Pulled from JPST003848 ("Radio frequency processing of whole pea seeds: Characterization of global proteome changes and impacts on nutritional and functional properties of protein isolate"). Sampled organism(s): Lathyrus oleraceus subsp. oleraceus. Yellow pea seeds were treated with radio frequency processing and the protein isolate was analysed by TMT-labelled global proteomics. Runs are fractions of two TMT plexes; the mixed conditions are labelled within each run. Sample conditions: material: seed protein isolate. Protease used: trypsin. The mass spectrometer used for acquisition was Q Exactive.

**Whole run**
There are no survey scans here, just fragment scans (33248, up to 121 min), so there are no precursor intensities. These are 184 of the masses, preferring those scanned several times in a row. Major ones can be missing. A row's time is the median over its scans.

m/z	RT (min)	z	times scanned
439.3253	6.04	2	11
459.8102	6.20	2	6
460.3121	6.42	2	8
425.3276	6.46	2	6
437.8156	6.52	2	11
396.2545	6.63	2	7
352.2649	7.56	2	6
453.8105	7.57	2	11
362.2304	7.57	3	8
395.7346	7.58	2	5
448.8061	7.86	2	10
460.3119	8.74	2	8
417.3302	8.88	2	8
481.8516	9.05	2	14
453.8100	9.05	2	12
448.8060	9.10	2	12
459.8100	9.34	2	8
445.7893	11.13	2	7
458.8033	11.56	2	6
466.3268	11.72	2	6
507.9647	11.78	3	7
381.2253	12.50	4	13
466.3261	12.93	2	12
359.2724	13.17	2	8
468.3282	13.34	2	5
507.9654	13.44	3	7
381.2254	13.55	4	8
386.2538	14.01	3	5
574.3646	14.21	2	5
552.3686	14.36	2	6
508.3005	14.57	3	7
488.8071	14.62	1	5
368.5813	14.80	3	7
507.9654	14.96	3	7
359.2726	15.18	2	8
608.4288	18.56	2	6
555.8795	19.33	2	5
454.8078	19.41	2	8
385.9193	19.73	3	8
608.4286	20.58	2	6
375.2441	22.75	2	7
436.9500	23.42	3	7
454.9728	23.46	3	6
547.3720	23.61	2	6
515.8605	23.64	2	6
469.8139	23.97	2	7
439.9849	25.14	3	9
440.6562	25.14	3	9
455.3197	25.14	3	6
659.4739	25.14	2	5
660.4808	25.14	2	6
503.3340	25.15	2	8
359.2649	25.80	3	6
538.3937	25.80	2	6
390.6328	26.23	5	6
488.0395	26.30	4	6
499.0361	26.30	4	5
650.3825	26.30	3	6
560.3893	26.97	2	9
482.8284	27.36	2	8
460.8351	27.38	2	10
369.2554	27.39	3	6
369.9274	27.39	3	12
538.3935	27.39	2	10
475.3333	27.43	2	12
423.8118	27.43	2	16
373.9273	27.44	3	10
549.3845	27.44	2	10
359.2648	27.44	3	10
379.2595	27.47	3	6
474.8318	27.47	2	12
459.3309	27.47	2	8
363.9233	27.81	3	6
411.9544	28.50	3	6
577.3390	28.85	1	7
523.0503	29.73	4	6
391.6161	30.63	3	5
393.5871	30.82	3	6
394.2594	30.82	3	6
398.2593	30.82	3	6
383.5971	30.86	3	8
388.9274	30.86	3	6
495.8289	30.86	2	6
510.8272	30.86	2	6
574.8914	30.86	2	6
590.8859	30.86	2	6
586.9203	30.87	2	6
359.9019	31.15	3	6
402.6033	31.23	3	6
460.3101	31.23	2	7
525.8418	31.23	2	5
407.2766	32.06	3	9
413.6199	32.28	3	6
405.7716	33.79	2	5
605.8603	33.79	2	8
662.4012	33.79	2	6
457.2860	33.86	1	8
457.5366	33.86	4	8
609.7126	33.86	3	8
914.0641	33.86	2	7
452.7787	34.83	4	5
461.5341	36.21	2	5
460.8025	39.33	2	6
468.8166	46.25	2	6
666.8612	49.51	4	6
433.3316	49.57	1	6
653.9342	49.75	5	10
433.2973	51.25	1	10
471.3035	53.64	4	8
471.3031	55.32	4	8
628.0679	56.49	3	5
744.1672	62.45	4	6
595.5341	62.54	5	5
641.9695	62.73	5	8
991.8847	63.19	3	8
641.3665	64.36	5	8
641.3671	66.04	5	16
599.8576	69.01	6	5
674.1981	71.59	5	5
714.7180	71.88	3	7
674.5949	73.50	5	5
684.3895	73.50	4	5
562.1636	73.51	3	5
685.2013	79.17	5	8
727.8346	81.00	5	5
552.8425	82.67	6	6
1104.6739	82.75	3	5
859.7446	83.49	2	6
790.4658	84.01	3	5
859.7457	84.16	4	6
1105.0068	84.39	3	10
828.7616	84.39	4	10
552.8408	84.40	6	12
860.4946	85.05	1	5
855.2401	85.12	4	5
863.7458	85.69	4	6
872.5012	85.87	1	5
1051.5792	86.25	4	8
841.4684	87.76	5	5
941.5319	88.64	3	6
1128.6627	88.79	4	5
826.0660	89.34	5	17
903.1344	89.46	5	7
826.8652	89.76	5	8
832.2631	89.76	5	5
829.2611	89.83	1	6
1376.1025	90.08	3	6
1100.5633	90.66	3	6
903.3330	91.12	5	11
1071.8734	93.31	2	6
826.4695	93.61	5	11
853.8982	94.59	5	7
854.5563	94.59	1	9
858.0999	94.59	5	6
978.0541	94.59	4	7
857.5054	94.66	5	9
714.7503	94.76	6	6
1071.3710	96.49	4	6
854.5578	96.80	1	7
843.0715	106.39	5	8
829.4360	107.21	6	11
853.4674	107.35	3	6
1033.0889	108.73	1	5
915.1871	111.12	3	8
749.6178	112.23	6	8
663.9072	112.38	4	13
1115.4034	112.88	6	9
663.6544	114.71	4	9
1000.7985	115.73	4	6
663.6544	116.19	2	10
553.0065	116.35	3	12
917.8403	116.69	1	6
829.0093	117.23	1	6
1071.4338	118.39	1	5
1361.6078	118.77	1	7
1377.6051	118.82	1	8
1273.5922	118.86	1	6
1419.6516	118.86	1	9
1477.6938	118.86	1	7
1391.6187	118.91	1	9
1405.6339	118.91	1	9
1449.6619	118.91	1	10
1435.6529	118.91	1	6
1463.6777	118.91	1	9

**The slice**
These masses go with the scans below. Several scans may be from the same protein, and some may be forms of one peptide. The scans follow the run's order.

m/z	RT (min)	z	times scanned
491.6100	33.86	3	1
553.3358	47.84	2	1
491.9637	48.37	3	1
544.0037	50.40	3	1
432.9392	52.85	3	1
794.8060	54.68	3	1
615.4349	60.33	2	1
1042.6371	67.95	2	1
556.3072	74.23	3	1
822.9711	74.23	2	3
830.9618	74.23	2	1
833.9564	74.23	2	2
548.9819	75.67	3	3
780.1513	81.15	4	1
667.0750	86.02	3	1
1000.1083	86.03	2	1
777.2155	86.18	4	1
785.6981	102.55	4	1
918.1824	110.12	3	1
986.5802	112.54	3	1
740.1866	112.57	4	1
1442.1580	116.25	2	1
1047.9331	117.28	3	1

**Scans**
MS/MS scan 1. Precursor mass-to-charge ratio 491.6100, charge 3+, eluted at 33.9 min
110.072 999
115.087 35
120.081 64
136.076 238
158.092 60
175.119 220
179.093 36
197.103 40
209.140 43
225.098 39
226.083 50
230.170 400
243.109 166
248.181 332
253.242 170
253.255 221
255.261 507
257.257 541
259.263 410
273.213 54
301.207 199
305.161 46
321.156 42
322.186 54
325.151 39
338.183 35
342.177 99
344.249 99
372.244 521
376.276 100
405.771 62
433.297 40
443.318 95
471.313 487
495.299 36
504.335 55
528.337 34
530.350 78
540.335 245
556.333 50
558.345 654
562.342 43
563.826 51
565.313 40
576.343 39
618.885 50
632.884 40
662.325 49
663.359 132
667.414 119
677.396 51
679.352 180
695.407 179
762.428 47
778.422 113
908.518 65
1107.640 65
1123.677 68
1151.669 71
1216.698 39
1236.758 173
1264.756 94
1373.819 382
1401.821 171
Rank 1: no reliable match

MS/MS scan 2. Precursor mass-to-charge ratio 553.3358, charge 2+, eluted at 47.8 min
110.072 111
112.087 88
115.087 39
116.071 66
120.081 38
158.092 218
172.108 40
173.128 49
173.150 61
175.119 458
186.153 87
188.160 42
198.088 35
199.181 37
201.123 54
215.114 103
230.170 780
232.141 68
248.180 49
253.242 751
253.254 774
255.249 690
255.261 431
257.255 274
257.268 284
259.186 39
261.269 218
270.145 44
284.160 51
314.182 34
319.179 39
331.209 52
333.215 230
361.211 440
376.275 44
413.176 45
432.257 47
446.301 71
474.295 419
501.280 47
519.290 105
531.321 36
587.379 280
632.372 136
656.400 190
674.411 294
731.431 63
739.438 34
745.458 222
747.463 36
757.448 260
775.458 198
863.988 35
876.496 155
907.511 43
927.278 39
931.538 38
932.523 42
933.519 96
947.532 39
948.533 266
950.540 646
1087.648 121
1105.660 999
Rank 1: (tmt)-MILSTVGR
Probability: 99%
Source protein: Alpha-glucan water dikinase 1 (KIW84_043385, A0A9D4XFA3)
Fragment assignments: 112.087 -> imm. R-17, 158.092 -> y1-17, 175.119 -> y1, 215.114 -> y2-17, 230.170 -> whole tag, 232.141 -> y2, 314.182 -> y3-17, 331.209 -> y3, 333.215 -> a1, 361.211 -> b1, 432.257 -> y4, 446.301 -> a2, 474.295 -> b2, 501.280 -> y5-18, 519.290 -> y5, 587.379 -> b3, 632.372 -> y6, 656.400 -> b4-18, 674.411 -> b4, 745.458 -> y7, 747.463 -> a5, 757.448 -> b5-18, 775.458 -> b5, 1105.660 -> p

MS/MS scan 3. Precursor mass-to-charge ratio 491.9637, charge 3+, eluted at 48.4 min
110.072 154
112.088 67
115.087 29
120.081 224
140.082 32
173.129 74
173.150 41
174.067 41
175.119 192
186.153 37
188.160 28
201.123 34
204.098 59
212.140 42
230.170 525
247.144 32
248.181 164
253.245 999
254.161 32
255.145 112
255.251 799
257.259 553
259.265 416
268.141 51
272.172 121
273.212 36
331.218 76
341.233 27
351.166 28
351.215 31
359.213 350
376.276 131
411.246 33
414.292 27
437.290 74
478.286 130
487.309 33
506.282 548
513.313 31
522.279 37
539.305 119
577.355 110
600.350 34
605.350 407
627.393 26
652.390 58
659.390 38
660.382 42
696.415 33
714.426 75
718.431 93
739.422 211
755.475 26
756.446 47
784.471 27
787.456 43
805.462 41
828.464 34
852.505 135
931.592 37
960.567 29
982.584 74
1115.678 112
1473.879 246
Rank 1: (tmt)-EFVLSLQRPR
Probability: 99%
Source protein: 6-phosphogluconate dehydrogenase, decarboxylating (KIW84_070766, A0A9D4VGJ8)
Fragment assignments: 112.088 -> imm. R-17, 120.081 -> imm. F, 175.119 -> y1, 230.170 -> whole tag, 254.161 -> y2-18, 255.145 -> y2-17, 272.172 -> y2, 331.218 -> a1, 359.213 -> b1, 411.246 -> y3-17, 478.286 -> a2, 506.282 -> b2, 539.305 -> y4-17, 577.355 -> a3, 605.350 -> b3, 652.390 -> y5-17, 718.431 -> b4, 739.422 -> y6-17, 756.446 -> y6, 787.456 -> b5-18, 805.462 -> b5, 852.505 -> y7-17, 1115.678 -> y9, 1473.879 -> p

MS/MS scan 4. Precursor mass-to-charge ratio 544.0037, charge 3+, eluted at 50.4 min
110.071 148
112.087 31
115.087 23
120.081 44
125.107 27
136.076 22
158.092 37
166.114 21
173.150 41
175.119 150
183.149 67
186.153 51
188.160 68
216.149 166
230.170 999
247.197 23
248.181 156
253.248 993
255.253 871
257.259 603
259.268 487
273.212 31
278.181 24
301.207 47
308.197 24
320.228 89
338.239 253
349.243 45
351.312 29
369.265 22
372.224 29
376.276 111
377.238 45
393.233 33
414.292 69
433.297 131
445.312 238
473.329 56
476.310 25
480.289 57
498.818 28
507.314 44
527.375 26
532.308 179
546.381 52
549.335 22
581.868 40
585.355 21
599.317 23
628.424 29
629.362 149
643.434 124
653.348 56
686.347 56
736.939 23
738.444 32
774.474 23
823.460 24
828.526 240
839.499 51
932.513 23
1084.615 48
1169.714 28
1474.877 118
Rank 1: (tmt)-YRPPIMPIGK(tmt)
Probability: 90%
Source protein: Mitogen-activated protein kinase homolog D5 (Q06060)
Fragment assignments: 112.087 -> imm. R-17, 136.076 -> imm. Y, 230.170 -> whole tag, 372.224 -> b4(2+), 376.276 -> y1, 393.233 -> b1, 433.297 -> y2, 532.308 -> b2-17, 546.381 -> y3, 549.335 -> b2, 629.362 -> b3-17, 643.434 -> y4, 774.474 -> y5, 839.499 -> b5-17, 1084.615 -> b7

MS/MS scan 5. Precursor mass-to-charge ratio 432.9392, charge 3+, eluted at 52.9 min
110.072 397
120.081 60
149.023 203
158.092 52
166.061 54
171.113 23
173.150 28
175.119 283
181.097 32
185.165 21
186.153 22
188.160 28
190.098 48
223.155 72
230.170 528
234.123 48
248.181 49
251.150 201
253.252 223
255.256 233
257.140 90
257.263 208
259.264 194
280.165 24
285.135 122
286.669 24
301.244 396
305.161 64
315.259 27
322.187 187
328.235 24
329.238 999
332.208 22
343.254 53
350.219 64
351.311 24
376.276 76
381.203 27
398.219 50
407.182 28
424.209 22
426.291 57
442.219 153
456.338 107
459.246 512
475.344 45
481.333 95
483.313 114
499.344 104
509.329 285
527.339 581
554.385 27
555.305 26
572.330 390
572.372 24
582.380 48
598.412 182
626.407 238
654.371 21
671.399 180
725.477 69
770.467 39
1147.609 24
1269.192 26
Rank 1: (tmt)-VPTVVLHFR
Probability: 99%
Source protein: Aspartyl protease protein 2 (KIW84_030133, A0A9D4XS65)
Fragment assignments: 110.072 -> imm. H, 120.081 -> imm. F, 158.092 -> y1-17, 175.119 -> y1, 223.155 -> internal-LH-28, 230.170 -> whole tag, 251.150 -> internal-LH, 257.140 -> internal-HF-28, 285.135 -> internal-HF, 286.669 -> y4(2+), 301.244 -> a1, 305.161 -> y2-17, 322.187 -> y2, 329.238 -> b1, 350.219 -> internal-VLH, 398.219 -> internal-LHF, 426.291 -> b2, 442.219 -> y3-17, 459.246 -> y3, 499.344 -> a3, 509.329 -> b3-18, 527.339 -> b3, 555.305 -> y4-17, 572.330 -> y4, 598.412 -> a4, 626.407 -> b4, 654.371 -> y5-17, 671.399 -> y5, 725.477 -> b5, 770.467 -> y6

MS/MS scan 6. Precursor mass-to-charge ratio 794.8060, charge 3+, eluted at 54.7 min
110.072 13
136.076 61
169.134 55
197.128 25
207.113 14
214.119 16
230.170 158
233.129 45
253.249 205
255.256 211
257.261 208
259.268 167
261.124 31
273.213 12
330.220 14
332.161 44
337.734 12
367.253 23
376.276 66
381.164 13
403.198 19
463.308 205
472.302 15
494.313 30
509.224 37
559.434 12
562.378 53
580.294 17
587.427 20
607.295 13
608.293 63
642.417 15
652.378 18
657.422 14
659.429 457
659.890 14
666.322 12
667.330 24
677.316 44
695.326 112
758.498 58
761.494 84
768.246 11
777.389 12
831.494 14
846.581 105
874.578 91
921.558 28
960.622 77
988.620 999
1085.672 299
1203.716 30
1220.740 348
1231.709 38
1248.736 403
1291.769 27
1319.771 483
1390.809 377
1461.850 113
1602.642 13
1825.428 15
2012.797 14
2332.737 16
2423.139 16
Rank 1: (tmt)-K(tmt)SSLNPYAAAYVPVSK(tmt)
Probability: 99%
Source protein: CUE domain-containing protein (KIW84_060836, A0A9D4W2E5)
Fragment assignments: 136.076 -> imm. Y, 169.134 -> internal-VP-28, 197.128 -> internal-VP, 214.119 -> internal-AAA, 230.170 -> whole tag, 233.129 -> internal-PY-28, 261.124 -> internal-PY, 330.220 -> y4(2+), 332.161 -> internal-PYA, 337.734 -> b2(2+), 376.276 -> y1, 403.198 -> internal-PYAA, 463.308 -> y2, 559.434 -> a1, 562.378 -> y3, 587.427 -> b1, 659.429 -> y4, 758.498 -> y5, 761.494 -> b3, 846.581 -> a4, 874.578 -> b4, 921.558 -> y6, 960.622 -> a5, 988.620 -> b5, 1085.672 -> b6, 1220.740 -> a7, 1231.709 -> b7-17, 1248.736 -> b7, 1319.771 -> b8, 1390.809 -> b9, 1461.850 -> b10

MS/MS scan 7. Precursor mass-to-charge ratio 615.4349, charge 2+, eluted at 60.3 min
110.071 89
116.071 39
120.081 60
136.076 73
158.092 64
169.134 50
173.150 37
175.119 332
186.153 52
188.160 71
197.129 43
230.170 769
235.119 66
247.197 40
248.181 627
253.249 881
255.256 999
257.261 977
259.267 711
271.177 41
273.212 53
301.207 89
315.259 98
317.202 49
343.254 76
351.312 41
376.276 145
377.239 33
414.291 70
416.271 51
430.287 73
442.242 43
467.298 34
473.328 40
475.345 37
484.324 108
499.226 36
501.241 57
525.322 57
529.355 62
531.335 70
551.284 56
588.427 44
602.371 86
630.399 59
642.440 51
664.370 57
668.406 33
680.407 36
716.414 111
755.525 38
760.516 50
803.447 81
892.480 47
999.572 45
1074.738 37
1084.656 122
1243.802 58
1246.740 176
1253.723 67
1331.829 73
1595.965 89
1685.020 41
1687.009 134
Rank 1: (tmt)-SVIILVK(tmt)
Probability: 90%
Source protein: 6-phosphogluconate dehydrogenase, decarboxylating (KIW84_070766, A0A9D4VGJ8)
Fragment assignments: 230.170 -> whole tag, 317.202 -> b1, 376.276 -> y1, 416.271 -> b2, 475.345 -> y2, 529.355 -> b3, 588.427 -> y3, 642.440 -> b4, 755.525 -> b5

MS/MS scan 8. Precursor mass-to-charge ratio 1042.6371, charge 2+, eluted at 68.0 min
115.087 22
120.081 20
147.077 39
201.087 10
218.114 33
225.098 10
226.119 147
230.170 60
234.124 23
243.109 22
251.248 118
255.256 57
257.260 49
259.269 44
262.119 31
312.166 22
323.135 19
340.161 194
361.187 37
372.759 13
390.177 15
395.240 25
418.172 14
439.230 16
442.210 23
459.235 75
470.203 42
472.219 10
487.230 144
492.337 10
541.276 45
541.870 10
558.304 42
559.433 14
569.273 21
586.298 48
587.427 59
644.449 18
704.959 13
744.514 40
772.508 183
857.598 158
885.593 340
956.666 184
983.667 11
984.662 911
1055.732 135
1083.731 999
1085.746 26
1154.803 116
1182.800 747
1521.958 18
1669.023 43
Rank 1: (tmt)-K(tmt)GQLVVVPQNFVVAQ
Probability: 99%
Source protein: Cupin type-1 domain-containing protein (KIW84_063801, A0A9D4W9W0)
Fragment assignments: 120.081 -> imm. F, 147.077 -> y1, 201.087 -> y2-17, 218.114 -> y2, 226.119 -> internal-PQ, 230.170 -> whole tag, 234.124 -> internal-NF-28, 243.109 -> internal-QN, 262.119 -> internal-NF, 340.161 -> internal-PQN, 361.187 -> internal-NFV, 390.177 -> internal-QNF, 439.230 -> internal-VPQN, 487.230 -> internal-PQNF, 559.433 -> a1, 586.298 -> internal-PQNFV, 587.427 -> b1, 644.449 -> b2, 744.514 -> a3, 772.508 -> b3, 857.598 -> a4, 885.593 -> b4, 956.666 -> a5, 984.662 -> b5, 1055.732 -> a6, 1083.731 -> b6, 1154.803 -> a7, 1182.800 -> b7, 1521.958 -> b10, 1669.023 -> b11

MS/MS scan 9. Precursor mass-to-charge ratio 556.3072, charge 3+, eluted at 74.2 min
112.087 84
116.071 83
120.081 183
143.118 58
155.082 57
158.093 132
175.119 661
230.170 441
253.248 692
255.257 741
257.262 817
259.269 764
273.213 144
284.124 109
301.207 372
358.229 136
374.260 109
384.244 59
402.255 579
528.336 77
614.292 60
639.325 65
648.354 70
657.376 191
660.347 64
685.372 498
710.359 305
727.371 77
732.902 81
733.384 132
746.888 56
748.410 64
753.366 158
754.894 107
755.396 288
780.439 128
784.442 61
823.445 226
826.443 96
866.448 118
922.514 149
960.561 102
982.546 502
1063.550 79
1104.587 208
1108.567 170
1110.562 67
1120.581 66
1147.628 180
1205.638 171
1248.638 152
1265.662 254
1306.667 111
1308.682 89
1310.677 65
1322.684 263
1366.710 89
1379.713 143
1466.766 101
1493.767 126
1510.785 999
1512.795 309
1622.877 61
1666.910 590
Rank 1: unassigned

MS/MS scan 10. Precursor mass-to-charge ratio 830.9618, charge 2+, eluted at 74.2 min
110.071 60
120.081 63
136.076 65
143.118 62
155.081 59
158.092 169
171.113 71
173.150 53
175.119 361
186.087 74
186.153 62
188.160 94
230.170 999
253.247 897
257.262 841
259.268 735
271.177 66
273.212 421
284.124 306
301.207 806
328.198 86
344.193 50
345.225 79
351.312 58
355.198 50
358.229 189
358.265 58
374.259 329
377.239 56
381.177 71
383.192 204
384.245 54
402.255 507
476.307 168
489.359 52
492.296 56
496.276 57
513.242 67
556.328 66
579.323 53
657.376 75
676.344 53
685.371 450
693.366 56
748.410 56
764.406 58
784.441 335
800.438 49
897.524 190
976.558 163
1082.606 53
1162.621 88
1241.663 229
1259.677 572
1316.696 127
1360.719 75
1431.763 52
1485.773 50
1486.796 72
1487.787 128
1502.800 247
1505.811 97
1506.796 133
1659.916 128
Rank 1: no confident match

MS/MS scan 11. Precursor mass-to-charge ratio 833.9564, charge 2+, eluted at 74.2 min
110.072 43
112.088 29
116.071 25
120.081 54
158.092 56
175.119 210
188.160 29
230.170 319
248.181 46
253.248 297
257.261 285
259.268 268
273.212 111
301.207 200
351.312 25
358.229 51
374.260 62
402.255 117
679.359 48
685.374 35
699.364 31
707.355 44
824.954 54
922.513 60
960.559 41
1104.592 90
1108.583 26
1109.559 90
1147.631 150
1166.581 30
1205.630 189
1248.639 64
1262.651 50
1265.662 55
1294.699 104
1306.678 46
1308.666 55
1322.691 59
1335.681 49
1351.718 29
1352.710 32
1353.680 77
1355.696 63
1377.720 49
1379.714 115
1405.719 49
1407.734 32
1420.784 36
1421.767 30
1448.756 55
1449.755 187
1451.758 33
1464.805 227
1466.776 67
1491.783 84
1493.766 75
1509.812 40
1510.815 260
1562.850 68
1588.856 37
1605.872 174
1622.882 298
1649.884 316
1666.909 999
Rank 1: (tmt)-ATPGEVLANAFGLR, carrying a sodium ion in place of a proton (+21.982 Da) at an undetermined site
Probability: 90%
Source protein: Cupin type-1 domain-containing protein (KIW84_063801, A0A9D4W9W0)
Fragment assignments: 112.088 -> imm. R-17, 120.081 -> imm. F, 158.092 -> y1-17, 175.119 -> y1, 230.170 -> whole tag, 273.212 -> a1, 301.207 -> b1, 374.260 -> a2, 402.255 -> b2, 679.359 -> a5, 707.355 -> b5, 824.954 -> p-18(2+), 960.559 -> y9, 1104.592 -> b9, 1248.639 -> y12-17, 1265.662 -> y12, 1294.699 -> a11, 1322.691 -> b11, 1351.718 -> a12, 1352.710 -> a12 M+1, 1379.714 -> b12, 1666.909 -> p

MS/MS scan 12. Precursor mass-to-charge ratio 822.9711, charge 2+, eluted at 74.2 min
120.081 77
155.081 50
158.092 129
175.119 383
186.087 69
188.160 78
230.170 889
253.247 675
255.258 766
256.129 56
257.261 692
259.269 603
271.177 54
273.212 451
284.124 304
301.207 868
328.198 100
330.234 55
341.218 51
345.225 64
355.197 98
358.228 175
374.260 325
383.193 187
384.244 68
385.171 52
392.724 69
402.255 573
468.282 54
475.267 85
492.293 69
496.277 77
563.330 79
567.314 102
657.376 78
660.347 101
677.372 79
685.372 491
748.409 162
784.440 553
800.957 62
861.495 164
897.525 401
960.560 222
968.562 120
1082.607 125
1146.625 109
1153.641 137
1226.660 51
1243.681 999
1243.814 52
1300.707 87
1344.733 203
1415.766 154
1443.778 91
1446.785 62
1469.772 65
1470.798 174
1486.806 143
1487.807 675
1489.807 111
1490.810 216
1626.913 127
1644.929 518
Relative to scan 11, the neutral mass is about 21.97 Da lighter. Shared peaks include that scan's b1, b2, y1 and y9. Shifted by that mass: that scan's b5 to 685.372, b9 to 1082.607, b11 to 1300.707, y12 to 1243.681.
Rank 1: (tmt)-ATPGEVLANAFGLR
Probability: 99%
Source protein: Cupin type-1 domain-containing protein (KIW84_063801, A0A9D4W9W0)
Fragment assignments: 120.081 -> imm. F, 155.081 -> internal-PG, 158.092 -> y1-17, 175.119 -> y1, 186.087 -> internal-AN, 230.170 -> whole tag, 256.129 -> internal-TPG, 271.177 -> y2-17, 273.212 -> a1, 284.124 -> internal-PGE, 301.207 -> b1, 328.198 -> y3-17, 345.225 -> y3, 374.260 -> a2, 383.193 -> internal-PGEV, 384.244 -> b2-18, 385.171 -> internal-TPGE, 402.255 -> b2, 475.267 -> y4-17, 492.293 -> y4, 496.277 -> internal-PGEVL, 563.330 -> y5, 567.314 -> internal-PGEVLA, 657.376 -> a5, 660.347 -> y6-17, 677.372 -> y6, 685.372 -> b5, 748.409 -> y7, 784.440 -> b6, 861.495 -> y8, 897.525 -> b7, 960.560 -> y9, 968.562 -> b8, 1082.607 -> b9, 1146.625 -> y11, 1153.641 -> b10, 1226.660 -> y12-17, 1243.681 -> y12, 1300.707 -> b11, 1344.733 -> y13, 1644.929 -> p

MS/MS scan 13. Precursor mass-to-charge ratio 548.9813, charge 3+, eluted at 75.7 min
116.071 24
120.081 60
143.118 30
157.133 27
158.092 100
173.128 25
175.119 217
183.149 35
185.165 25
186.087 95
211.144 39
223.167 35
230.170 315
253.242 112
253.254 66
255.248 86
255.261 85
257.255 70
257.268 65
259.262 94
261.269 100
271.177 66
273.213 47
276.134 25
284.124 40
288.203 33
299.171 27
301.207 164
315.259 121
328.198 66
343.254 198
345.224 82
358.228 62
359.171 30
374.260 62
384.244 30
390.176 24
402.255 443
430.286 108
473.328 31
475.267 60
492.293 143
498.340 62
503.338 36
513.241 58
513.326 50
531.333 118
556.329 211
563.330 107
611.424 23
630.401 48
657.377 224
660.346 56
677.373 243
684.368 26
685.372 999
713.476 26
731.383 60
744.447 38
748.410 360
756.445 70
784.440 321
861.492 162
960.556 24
Same neutral mass as scan 12, at another charge. Recurring here: scan 12's y1, y3, y4, y5, y6, y7, y8 and y9.
Rank 1: (tmt)-ATPGEVLANAFGLR
Probability: 99%
Source protein: Cupin type-1 domain-containing protein (KIW84_063801, A0A9D4W9W0)
Fragment assignments: 120.081 -> imm. F, 158.092 -> y1-17, 175.119 -> y1, 186.087 -> internal-AN, 230.170 -> whole tag, 271.177 -> y2-17, 273.213 -> a1, 276.134 -> internal-AFG, 284.124 -> internal-PGE, 288.203 -> y2, 299.171 -> internal-LAN, 301.207 -> b1, 328.198 -> y3-17, 345.224 -> y3, 374.260 -> a2, 384.244 -> b2-18, 390.176 -> internal-NAFG, 402.255 -> b2, 475.267 -> y4-17, 492.293 -> y4, 556.329 -> b4, 563.330 -> y5, 657.377 -> a5, 660.346 -> y6-17, 677.373 -> y6, 685.372 -> b5, 731.383 -> y7-17, 748.410 -> y7, 756.445 -> a6, 784.440 -> b6, 861.492 -> y8, 960.556 -> y9

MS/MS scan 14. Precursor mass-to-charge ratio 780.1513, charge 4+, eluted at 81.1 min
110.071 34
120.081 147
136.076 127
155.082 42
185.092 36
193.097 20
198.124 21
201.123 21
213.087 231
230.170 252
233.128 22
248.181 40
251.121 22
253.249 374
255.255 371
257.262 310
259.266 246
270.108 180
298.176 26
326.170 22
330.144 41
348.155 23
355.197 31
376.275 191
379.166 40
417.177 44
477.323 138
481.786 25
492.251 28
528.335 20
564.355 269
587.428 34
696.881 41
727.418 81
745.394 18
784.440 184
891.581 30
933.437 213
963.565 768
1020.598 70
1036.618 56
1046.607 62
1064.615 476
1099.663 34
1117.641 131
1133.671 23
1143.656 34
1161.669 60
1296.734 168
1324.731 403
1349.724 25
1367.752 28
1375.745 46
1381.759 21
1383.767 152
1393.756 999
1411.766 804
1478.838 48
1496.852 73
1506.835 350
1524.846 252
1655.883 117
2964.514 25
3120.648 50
Rank 1: [+229.1629]-K[+229.1629]FGGDTPYSIMFGPDIC[+45.9877]GYSTK[+229.1629]
Probability: 90%
Source protein: Calreticulin (KIW84_064128, A0A9D4WAS3)
Fragment assignments: 120.081 -> imm. F, 136.076 -> imm. Y, 155.082 -> internal-GP, 185.092 -> internal-PD-28, 201.123 -> internal-SI, 213.087 -> internal-PD, 230.170 -> whole tag, 270.108 -> internal-GPD, 326.170 -> internal-PDI, 330.144 -> internal-PYS-18, 348.155 -> internal-PYS, 376.275 -> y1, 417.177 -> internal-FGPD, 477.323 -> y2, 564.355 -> y3, 587.428 -> b1, 727.418 -> y4, 784.440 -> y5, 933.437 -> y6, 963.565 -> b5, 1036.618 -> a6, 1046.607 -> b6-18, 1064.615 -> b6, 1133.671 -> a7, 1143.656 -> b7-18, 1161.669 -> b7, 1296.734 -> a8, 1324.731 -> b8, 1383.767 -> a9, 1393.756 -> b9-18, 1411.766 -> b9, 1496.852 -> a10, 1506.835 -> b10-18, 1524.846 -> b10, 1655.883 -> b11

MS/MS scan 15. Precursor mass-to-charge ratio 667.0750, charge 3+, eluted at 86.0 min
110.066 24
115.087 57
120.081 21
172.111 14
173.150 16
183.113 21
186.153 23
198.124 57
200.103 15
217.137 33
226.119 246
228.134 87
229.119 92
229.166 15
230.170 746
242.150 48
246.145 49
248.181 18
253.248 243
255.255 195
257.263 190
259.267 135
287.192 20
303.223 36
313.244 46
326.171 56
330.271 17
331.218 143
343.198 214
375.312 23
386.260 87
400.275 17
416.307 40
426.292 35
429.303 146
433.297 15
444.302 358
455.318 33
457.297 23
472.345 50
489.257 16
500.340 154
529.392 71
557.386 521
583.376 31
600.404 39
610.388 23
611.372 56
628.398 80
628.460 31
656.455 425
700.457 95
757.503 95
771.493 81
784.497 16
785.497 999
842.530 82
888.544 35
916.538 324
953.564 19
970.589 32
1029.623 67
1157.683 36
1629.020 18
Rank 1: (tmt)-TLIVEMLQAAK(tmt)PQV
Probability: 99%
Source protein: DUF2470 domain-containing protein (KIW84_032982, A0A9D5AXE0)
Fragment assignments: 198.124 -> internal-PQ-28, 200.103 -> internal-QA, 226.119 -> internal-PQ, 228.134 -> y2-18, 229.119 -> y2-17, 230.170 -> whole tag, 242.150 -> internal-LQ, 246.145 -> y2, 303.223 -> a1, 326.171 -> y3-17, 331.218 -> b1, 343.198 -> y3, 416.307 -> a2, 426.292 -> b2-18, 429.303 -> internal-AK(tmt), 444.302 -> b2, 455.318 -> internal-K(tmt)P, 500.340 -> internal-AAK(tmt), 529.392 -> a3, 557.386 -> b3, 583.376 -> internal-K(tmt)PQ, 628.398 -> internal-QAAK(tmt), 628.460 -> a4, 656.455 -> b4, 700.457 -> y4, 757.503 -> a5, 771.493 -> y5, 785.497 -> b5, 842.530 -> y6, 888.544 -> a6, 916.538 -> b6, 953.564 -> y7-17, 970.589 -> y7, 1029.623 -> b7, 1157.683 -> b8

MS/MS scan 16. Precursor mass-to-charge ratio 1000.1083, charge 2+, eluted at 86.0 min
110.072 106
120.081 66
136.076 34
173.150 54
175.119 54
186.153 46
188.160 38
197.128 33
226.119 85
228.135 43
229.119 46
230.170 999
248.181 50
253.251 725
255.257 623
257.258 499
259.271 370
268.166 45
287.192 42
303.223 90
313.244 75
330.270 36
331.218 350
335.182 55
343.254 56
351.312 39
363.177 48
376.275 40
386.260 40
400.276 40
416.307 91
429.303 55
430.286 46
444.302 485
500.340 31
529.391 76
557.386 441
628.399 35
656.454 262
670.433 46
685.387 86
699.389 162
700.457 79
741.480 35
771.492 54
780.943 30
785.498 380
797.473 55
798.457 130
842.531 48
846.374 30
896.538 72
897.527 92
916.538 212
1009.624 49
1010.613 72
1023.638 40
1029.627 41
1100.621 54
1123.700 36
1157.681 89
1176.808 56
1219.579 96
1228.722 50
The same neutral mass as scan 15, at another charge and at about the same time. Shared peaks include that scan's b4, b5, b6, b7, b8, y4, y5 and y6.
Rank 1: (tmt)-TLIVEMLQAAK(tmt)PQV
Probability: 99%
Source protein: DUF2470 domain-containing protein (KIW84_032982, A0A9D5AXE0)
Fragment assignments: 228.135 -> y2-18, 229.119 -> y2-17, 230.170 -> whole tag, 303.223 -> a1, 331.218 -> b1, 416.307 -> a2, 444.302 -> b2, 500.340 -> internal-AAK(tmt), 529.391 -> a3, 557.386 -> b3, 628.399 -> internal-QAAK(tmt), 656.454 -> b4, 700.457 -> y4, 771.492 -> y5, 785.498 -> b5, 842.531 -> y6, 916.538 -> b6, 1029.627 -> b7, 1157.681 -> b8, 1228.722 -> b9

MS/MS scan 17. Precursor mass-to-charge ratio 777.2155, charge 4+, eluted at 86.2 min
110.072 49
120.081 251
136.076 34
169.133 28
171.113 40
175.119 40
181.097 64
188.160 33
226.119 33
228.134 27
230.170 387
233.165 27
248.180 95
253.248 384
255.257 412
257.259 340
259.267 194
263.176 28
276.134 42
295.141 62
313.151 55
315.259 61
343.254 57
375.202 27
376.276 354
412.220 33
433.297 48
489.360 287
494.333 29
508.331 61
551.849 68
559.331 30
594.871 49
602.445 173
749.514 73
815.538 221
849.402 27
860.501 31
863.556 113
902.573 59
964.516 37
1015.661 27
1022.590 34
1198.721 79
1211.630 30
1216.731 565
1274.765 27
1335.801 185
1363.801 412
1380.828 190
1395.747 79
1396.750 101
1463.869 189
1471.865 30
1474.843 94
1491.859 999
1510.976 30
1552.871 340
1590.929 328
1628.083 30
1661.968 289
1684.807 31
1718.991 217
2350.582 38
Rank 1: (tmt)-LK(tmt)DSLSNFQVAGLPTNVNFLLK(tmt)
Probability: 99%
Source protein: Methylcrotonoyl-CoA carboxylase subunit alpha, mitochondrial (KIW84_061652, A0A9D4W4W3)
Fragment assignments: 120.081 -> imm. F, 171.113 -> internal-VA, 228.134 -> internal-QV, 230.170 -> whole tag, 276.134 -> internal-FQ, 295.141 -> internal-PTN-18, 313.151 -> internal-PTN, 315.259 -> a1, 343.254 -> b1, 375.202 -> internal-FQV, 376.276 -> y1, 412.220 -> internal-PTNV, 489.360 -> y2, 508.331 -> b5(2+), 551.849 -> b6(2+), 602.445 -> y3, 749.514 -> y4, 815.538 -> b3, 863.556 -> y5, 902.573 -> b4, 1015.661 -> b5, 1198.721 -> b7-18, 1216.731 -> b7, 1274.765 -> y9, 1335.801 -> a8, 1363.801 -> b8, 1463.869 -> a9, 1474.843 -> b9-17, 1491.859 -> b9, 1590.929 -> b10, 1661.968 -> b11, 1718.991 -> b12

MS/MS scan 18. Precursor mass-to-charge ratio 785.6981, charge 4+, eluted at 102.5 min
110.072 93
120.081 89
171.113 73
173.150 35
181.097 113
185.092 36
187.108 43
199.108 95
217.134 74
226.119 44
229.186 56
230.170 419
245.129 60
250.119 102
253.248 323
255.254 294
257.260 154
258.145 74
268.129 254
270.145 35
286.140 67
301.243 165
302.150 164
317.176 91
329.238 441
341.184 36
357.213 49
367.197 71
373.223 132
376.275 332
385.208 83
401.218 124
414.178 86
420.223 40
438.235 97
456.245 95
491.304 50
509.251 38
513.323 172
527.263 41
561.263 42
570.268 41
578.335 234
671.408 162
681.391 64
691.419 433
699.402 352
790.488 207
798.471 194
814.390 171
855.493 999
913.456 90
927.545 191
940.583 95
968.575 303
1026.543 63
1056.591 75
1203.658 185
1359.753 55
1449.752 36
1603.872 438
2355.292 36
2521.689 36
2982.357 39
Rank 1: (tmt)-VPSWVGIPTSVAIPFGVFEHVLSDK(tmt)
Probability: 99%
Source protein: Alpha-glucan water dikinase 1 (KIW84_043385, A0A9D4XFA3)
Fragment assignments: 110.072 -> imm. H, 120.081 -> imm. F, 171.113 -> internal-GI, 181.097 -> internal-PT-18, 185.092 -> internal-PS, 187.108 -> internal-SV, 199.108 -> internal-PT, 217.134 -> internal-PF-28, 230.170 -> whole tag, 245.129 -> internal-PF, 258.145 -> internal-SVA, 268.129 -> internal-PTS-18, 286.140 -> internal-PTS, 301.243 -> a1, 302.150 -> internal-PFG, 329.238 -> b1, 376.275 -> y1, 385.208 -> internal-PTSV, 401.218 -> internal-PFGV, 414.178 -> internal-FEH, 456.245 -> internal-PTSVA, 491.304 -> y2, 513.323 -> b3, 527.263 -> internal-PSWVG, 578.335 -> y3, 671.408 -> a4, 681.391 -> b4-18, 691.419 -> y4, 699.402 -> b4, 790.488 -> y5, 798.471 -> b5, 855.493 -> b6, 927.545 -> y6, 940.583 -> a7, 968.575 -> b7, 1056.591 -> y7, 1203.658 -> y8, 1359.753 -> y10, 1603.872 -> y12

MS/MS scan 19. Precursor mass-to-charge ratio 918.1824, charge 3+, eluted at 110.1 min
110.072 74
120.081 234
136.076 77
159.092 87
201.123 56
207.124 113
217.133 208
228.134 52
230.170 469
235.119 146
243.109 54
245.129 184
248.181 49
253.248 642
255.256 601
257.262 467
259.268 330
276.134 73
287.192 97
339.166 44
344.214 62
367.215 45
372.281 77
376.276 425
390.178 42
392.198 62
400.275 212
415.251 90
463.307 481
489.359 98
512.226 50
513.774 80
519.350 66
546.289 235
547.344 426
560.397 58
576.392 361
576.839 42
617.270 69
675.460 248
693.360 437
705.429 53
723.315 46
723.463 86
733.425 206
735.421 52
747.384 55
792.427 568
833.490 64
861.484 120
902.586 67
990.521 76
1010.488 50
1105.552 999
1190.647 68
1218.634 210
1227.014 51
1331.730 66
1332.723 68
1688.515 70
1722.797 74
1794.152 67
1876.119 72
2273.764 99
Rank 1: (tmt)-GIFWQEDIIPFFQNLVLSK(tmt)
Probability: 90%
Source protein: UDP-arabinopyranose mutase (KIW84_011670, A0A9D5BFI9)
Fragment assignments: 120.081 -> imm. F, 159.092 -> imm. W, 201.123 -> internal-LS, 217.133 -> internal-PF-28, 228.134 -> internal-NL, 230.170 -> whole tag, 243.109 -> internal-QN, 245.129 -> internal-PF, 276.134 -> internal-FQ, 287.192 -> b1, 372.281 -> a2, 376.276 -> y1, 390.178 -> internal-FQN, 392.198 -> internal-PFF, 400.275 -> b2, 463.307 -> y2, 519.350 -> a3, 547.344 -> b3, 576.392 -> y3, 675.460 -> y4, 705.429 -> a4, 733.425 -> b4, 747.384 -> internal-PFFQNL, 833.490 -> a5, 861.484 -> b5, 902.586 -> y6, 990.521 -> b6, 1105.552 -> b7, 1190.647 -> a8, 1218.634 -> b8, 1331.730 -> b9, 1332.723 -> b9 M+1

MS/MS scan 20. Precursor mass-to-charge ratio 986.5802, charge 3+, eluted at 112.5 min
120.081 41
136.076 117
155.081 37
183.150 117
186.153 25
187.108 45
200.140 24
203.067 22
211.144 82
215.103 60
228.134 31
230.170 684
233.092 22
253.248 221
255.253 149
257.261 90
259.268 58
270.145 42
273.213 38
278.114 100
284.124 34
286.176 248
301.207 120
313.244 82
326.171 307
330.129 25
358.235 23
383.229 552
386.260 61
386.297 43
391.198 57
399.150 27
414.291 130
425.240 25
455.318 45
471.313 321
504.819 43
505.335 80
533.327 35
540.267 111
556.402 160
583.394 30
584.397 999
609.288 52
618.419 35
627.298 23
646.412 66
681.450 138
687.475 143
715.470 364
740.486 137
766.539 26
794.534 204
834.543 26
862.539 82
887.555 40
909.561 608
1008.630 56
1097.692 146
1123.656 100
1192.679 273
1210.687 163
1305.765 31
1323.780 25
Rank 1: (tmt)-AIGLPIDVDSIYNLFPLFK(tmt)PPGL
Probability: 99%
Source protein: Tocopherol cyclase (KIW84_050747, A0A9D5ACW0)
Fragment assignments: 120.081 -> imm. F, 136.076 -> imm. Y, 155.081 -> internal-PG, 183.150 -> internal-LP-28, 187.108 -> internal-DV-28, 200.140 -> internal-NL-28, 203.067 -> internal-DS, 211.144 -> internal-LP, 215.103 -> internal-DV, 228.134 -> internal-NL, 230.170 -> whole tag, 273.213 -> a1, 278.114 -> internal-YN, 286.176 -> y3, 301.207 -> b1, 326.171 -> internal-PID, 330.129 -> internal-DVD, 383.229 -> y4, 386.297 -> a2, 391.198 -> internal-IYN, 414.291 -> b2, 425.240 -> internal-PIDV, 455.318 -> internal-K(tmt)P, 471.313 -> b3, 505.335 -> internal-FK(tmt), 540.267 -> internal-PIDVD, 556.402 -> a4, 584.397 -> b4, 618.419 -> internal-LFK(tmt), 627.298 -> internal-PIDVDS, 681.450 -> b5, 715.470 -> internal-PLFK(tmt), 740.486 -> y5, 766.539 -> a6, 794.534 -> b6, 887.555 -> y6, 909.561 -> b7, 1008.630 -> b8, 1097.692 -> y8, 1123.656 -> b9, 1192.679 -> b10-18, 1210.687 -> b10, 1305.765 -> b11-18, 1323.780 -> b11

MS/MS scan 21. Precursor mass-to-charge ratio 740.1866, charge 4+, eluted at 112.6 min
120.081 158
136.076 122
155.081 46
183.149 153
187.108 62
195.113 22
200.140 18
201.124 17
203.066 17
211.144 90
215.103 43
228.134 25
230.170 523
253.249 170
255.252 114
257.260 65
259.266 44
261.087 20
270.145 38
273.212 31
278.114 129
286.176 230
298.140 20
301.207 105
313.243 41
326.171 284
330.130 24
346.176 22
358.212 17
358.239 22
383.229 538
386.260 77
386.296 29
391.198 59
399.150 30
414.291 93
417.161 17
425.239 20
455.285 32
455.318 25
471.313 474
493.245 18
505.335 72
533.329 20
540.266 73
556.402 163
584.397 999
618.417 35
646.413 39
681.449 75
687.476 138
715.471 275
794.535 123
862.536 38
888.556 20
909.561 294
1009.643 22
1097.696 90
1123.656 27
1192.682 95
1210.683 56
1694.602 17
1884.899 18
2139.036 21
Same neutral mass as scan 20, in a different charge state and at about the same time. The peaks in common include scan 20's b5, b6, b7, b9, b10, y3, y4 and y8.
Rank 1: (tmt)-AIGLPIDVDSIYNLFPLFK(tmt)PPGL
Probability: 99%
Source protein: Tocopherol cyclase (KIW84_050747, A0A9D5ACW0)
Fragment assignments: 120.081 -> imm. F, 136.076 -> imm. Y, 155.081 -> internal-PG, 183.149 -> internal-LP-28, 187.108 -> internal-DV-28, 195.113 -> internal-PP, 200.140 -> internal-NL-28, 201.124 -> internal-SI, 203.066 -> internal-DS, 211.144 -> internal-LP, 215.103 -> internal-DV, 228.134 -> internal-NL, 230.170 -> whole tag, 273.212 -> a1, 278.114 -> internal-YN, 286.176 -> y3, 301.207 -> b1, 326.171 -> internal-PID, 330.130 -> internal-DVD, 358.212 -> internal-LFP, 383.229 -> y4, 386.296 -> a2, 391.198 -> internal-IYN, 414.291 -> b2, 417.161 -> internal-DVDS, 425.239 -> internal-PIDV, 455.318 -> internal-K(tmt)P, 471.313 -> b3, 505.335 -> internal-FK(tmt), 540.266 -> internal-PIDVD, 556.402 -> a4, 584.397 -> b4, 618.417 -> internal-LFK(tmt), 681.449 -> b5, 715.471 -> internal-PLFK(tmt), 794.535 -> b6, 909.561 -> b7, 1097.696 -> y8, 1123.656 -> b9, 1192.682 -> b10-18, 1210.683 -> b10

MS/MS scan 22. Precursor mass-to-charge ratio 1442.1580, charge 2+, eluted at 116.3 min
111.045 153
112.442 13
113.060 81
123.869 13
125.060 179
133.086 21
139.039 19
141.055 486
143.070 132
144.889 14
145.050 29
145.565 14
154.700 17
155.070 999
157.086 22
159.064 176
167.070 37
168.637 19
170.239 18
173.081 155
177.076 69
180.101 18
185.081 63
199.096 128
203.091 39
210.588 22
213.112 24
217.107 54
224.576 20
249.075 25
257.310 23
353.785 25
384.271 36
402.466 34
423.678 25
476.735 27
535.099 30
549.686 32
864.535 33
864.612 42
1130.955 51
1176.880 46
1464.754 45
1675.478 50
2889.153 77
Rank 1: no confident match

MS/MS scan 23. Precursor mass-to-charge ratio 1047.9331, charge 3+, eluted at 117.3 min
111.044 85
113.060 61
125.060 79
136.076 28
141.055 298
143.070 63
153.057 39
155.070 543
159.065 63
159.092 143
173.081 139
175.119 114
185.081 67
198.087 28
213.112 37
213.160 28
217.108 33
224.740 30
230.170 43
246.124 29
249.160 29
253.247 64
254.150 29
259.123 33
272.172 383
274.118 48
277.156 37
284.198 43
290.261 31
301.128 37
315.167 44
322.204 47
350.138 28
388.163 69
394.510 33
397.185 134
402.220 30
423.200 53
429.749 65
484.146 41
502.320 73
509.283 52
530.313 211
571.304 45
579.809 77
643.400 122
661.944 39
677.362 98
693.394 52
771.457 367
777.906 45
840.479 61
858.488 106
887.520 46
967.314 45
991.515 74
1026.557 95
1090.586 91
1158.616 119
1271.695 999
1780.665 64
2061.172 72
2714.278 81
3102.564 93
Rank 1: (tmt)-SGGVLQSWNLLASLLAVLVNSIYLEPR
Probability: 90%
Source protein: TMEM205-like domain-containing protein (KIW84_074683, A0A9D4ZYX6)
Fragment assignments: 136.076 -> imm. Y, 159.092 -> imm. W, 175.119 -> y1, 213.160 -> internal-VL, 230.170 -> whole tag, 246.124 -> internal-SW-28, 249.160 -> internal-IY-28, 272.172 -> y2, 274.118 -> internal-SW, 277.156 -> internal-IY, 284.198 -> internal-LAV, 301.128 -> internal-WN, 315.167 -> internal-NSI, 388.163 -> internal-SWN, 502.320 -> a4, 530.313 -> b4, 643.400 -> b5, 677.362 -> y5, 771.457 -> b6, 840.479 -> b7-18, 858.488 -> b7, 991.515 -> y8, 1026.557 -> b8-18, 1090.586 -> y9, 1158.616 -> b9, 1271.695 -> b10

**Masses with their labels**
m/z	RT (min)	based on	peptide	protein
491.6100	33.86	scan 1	unassigned	-
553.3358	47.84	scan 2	(tmt)-MILSTVGR	Alpha-glucan water dikinase 1 (A0A9D4XFA3)
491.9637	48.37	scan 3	(tmt)-EFVLSLQRPR	6-phosphogluconate dehydrogenase, decarboxylating (A0A9D4VGJ8)
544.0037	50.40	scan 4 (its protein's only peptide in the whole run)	(tmt)-YRPPIMPIGK(tmt)	Mitogen-activated protein kinase homolog D5 (Q06060) (rests on one peptide)
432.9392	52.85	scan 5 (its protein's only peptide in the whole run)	(tmt)-VPTVVLHFR	Aspartyl protease protein 2 (A0A9D4XS65) (rests on one peptide)
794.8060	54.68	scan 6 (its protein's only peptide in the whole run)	(tmt)-K(tmt)SSLNPYAAAYVPVSK(tmt)	CUE domain-containing protein (A0A9D4W2E5) (rests on one peptide)
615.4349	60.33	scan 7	(tmt)-SVIILVK(tmt)	6-phosphogluconate dehydrogenase, decarboxylating (A0A9D4VGJ8)
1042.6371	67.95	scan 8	(tmt)-K(tmt)GQLVVVPQNFVVAQ	Cupin type-1 domain-containing protein (A0A9D4W9W0)
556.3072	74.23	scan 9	unassigned	-
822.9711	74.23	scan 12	(tmt)-ATPGEVLANAFGLR	Cupin type-1 domain-containing protein (A0A9D4W9W0)
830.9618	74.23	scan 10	unassigned	-
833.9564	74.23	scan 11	(tmt)-ATPGEVLANAFGLR + a sodium ion in place of a proton (+21.982 Da) (site open)	Cupin type-1 domain-containing protein (A0A9D4W9W0)
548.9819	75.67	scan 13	(tmt)-ATPGEVLANAFGLR	Cupin type-1 domain-containing protein (A0A9D4W9W0)
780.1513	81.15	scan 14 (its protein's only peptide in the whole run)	[+229.1629]-K[+229.1629]FGGDTPYSIMFGPDIC[+45.9877]GYSTK[+229.1629]	Calreticulin (A0A9D4WAS3) (rests on one peptide)
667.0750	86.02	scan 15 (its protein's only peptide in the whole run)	(tmt)-TLIVEMLQAAK(tmt)PQV	DUF2470 domain-containing protein (A0A9D5AXE0) (rests on one peptide)
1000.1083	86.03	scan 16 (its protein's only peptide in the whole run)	(tmt)-TLIVEMLQAAK(tmt)PQV	DUF2470 domain-containing protein (A0A9D5AXE0) (rests on one peptide)
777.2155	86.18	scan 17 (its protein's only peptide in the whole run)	(tmt)-LK(tmt)DSLSNFQVAGLPTNVNFLLK(tmt)	Methylcrotonoyl-CoA carboxylase subunit alpha, mitochondrial (A0A9D4W4W3) (rests on one peptide)
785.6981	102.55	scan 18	(tmt)-VPSWVGIPTSVAIPFGVFEHVLSDK(tmt)	Alpha-glucan water dikinase 1 (A0A9D4XFA3)
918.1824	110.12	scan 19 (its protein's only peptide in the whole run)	(tmt)-GIFWQEDIIPFFQNLVLSK(tmt)	UDP-arabinopyranose mutase (A0A9D5BFI9) (rests on one peptide)
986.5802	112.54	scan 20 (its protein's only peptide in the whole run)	(tmt)-AIGLPIDVDSIYNLFPLFK(tmt)PPGL	Tocopherol cyclase (A0A9D5ACW0) (rests on one peptide)
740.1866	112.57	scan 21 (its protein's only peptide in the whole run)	(tmt)-AIGLPIDVDSIYNLFPLFK(tmt)PPGL	Tocopherol cyclase (A0A9D5ACW0) (rests on one peptide)
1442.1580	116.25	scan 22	unassigned	-
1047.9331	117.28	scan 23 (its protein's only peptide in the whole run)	(tmt)-SGGVLQSWNLLASLLAVLVNSIYLEPR	TMEM205-like domain-containing protein (A0A9D4ZYX6) (rests on one peptide)

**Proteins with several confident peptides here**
- Scans 2 and 18: 2 peptides of Alpha-glucan water dikinase 1 (KIW84_043385, A0A9D4XFA3). These scans cover residues 668-675 and 1188-1212 of its 1480 residues.
- Scans 3 and 7: 2 peptides of 6-phosphogluconate dehydrogenase, decarboxylating (KIW84_070766, A0A9D4VGJ8). These scans cover residues 65-81 of its 492 residues.
- Scans 8, 11, 12 and 13: 2 peptides of Cupin type-1 domain-containing protein (KIW84_063801, A0A9D4W9W0). These scans cover residues 487-501 and 531-544 of its 566 residues.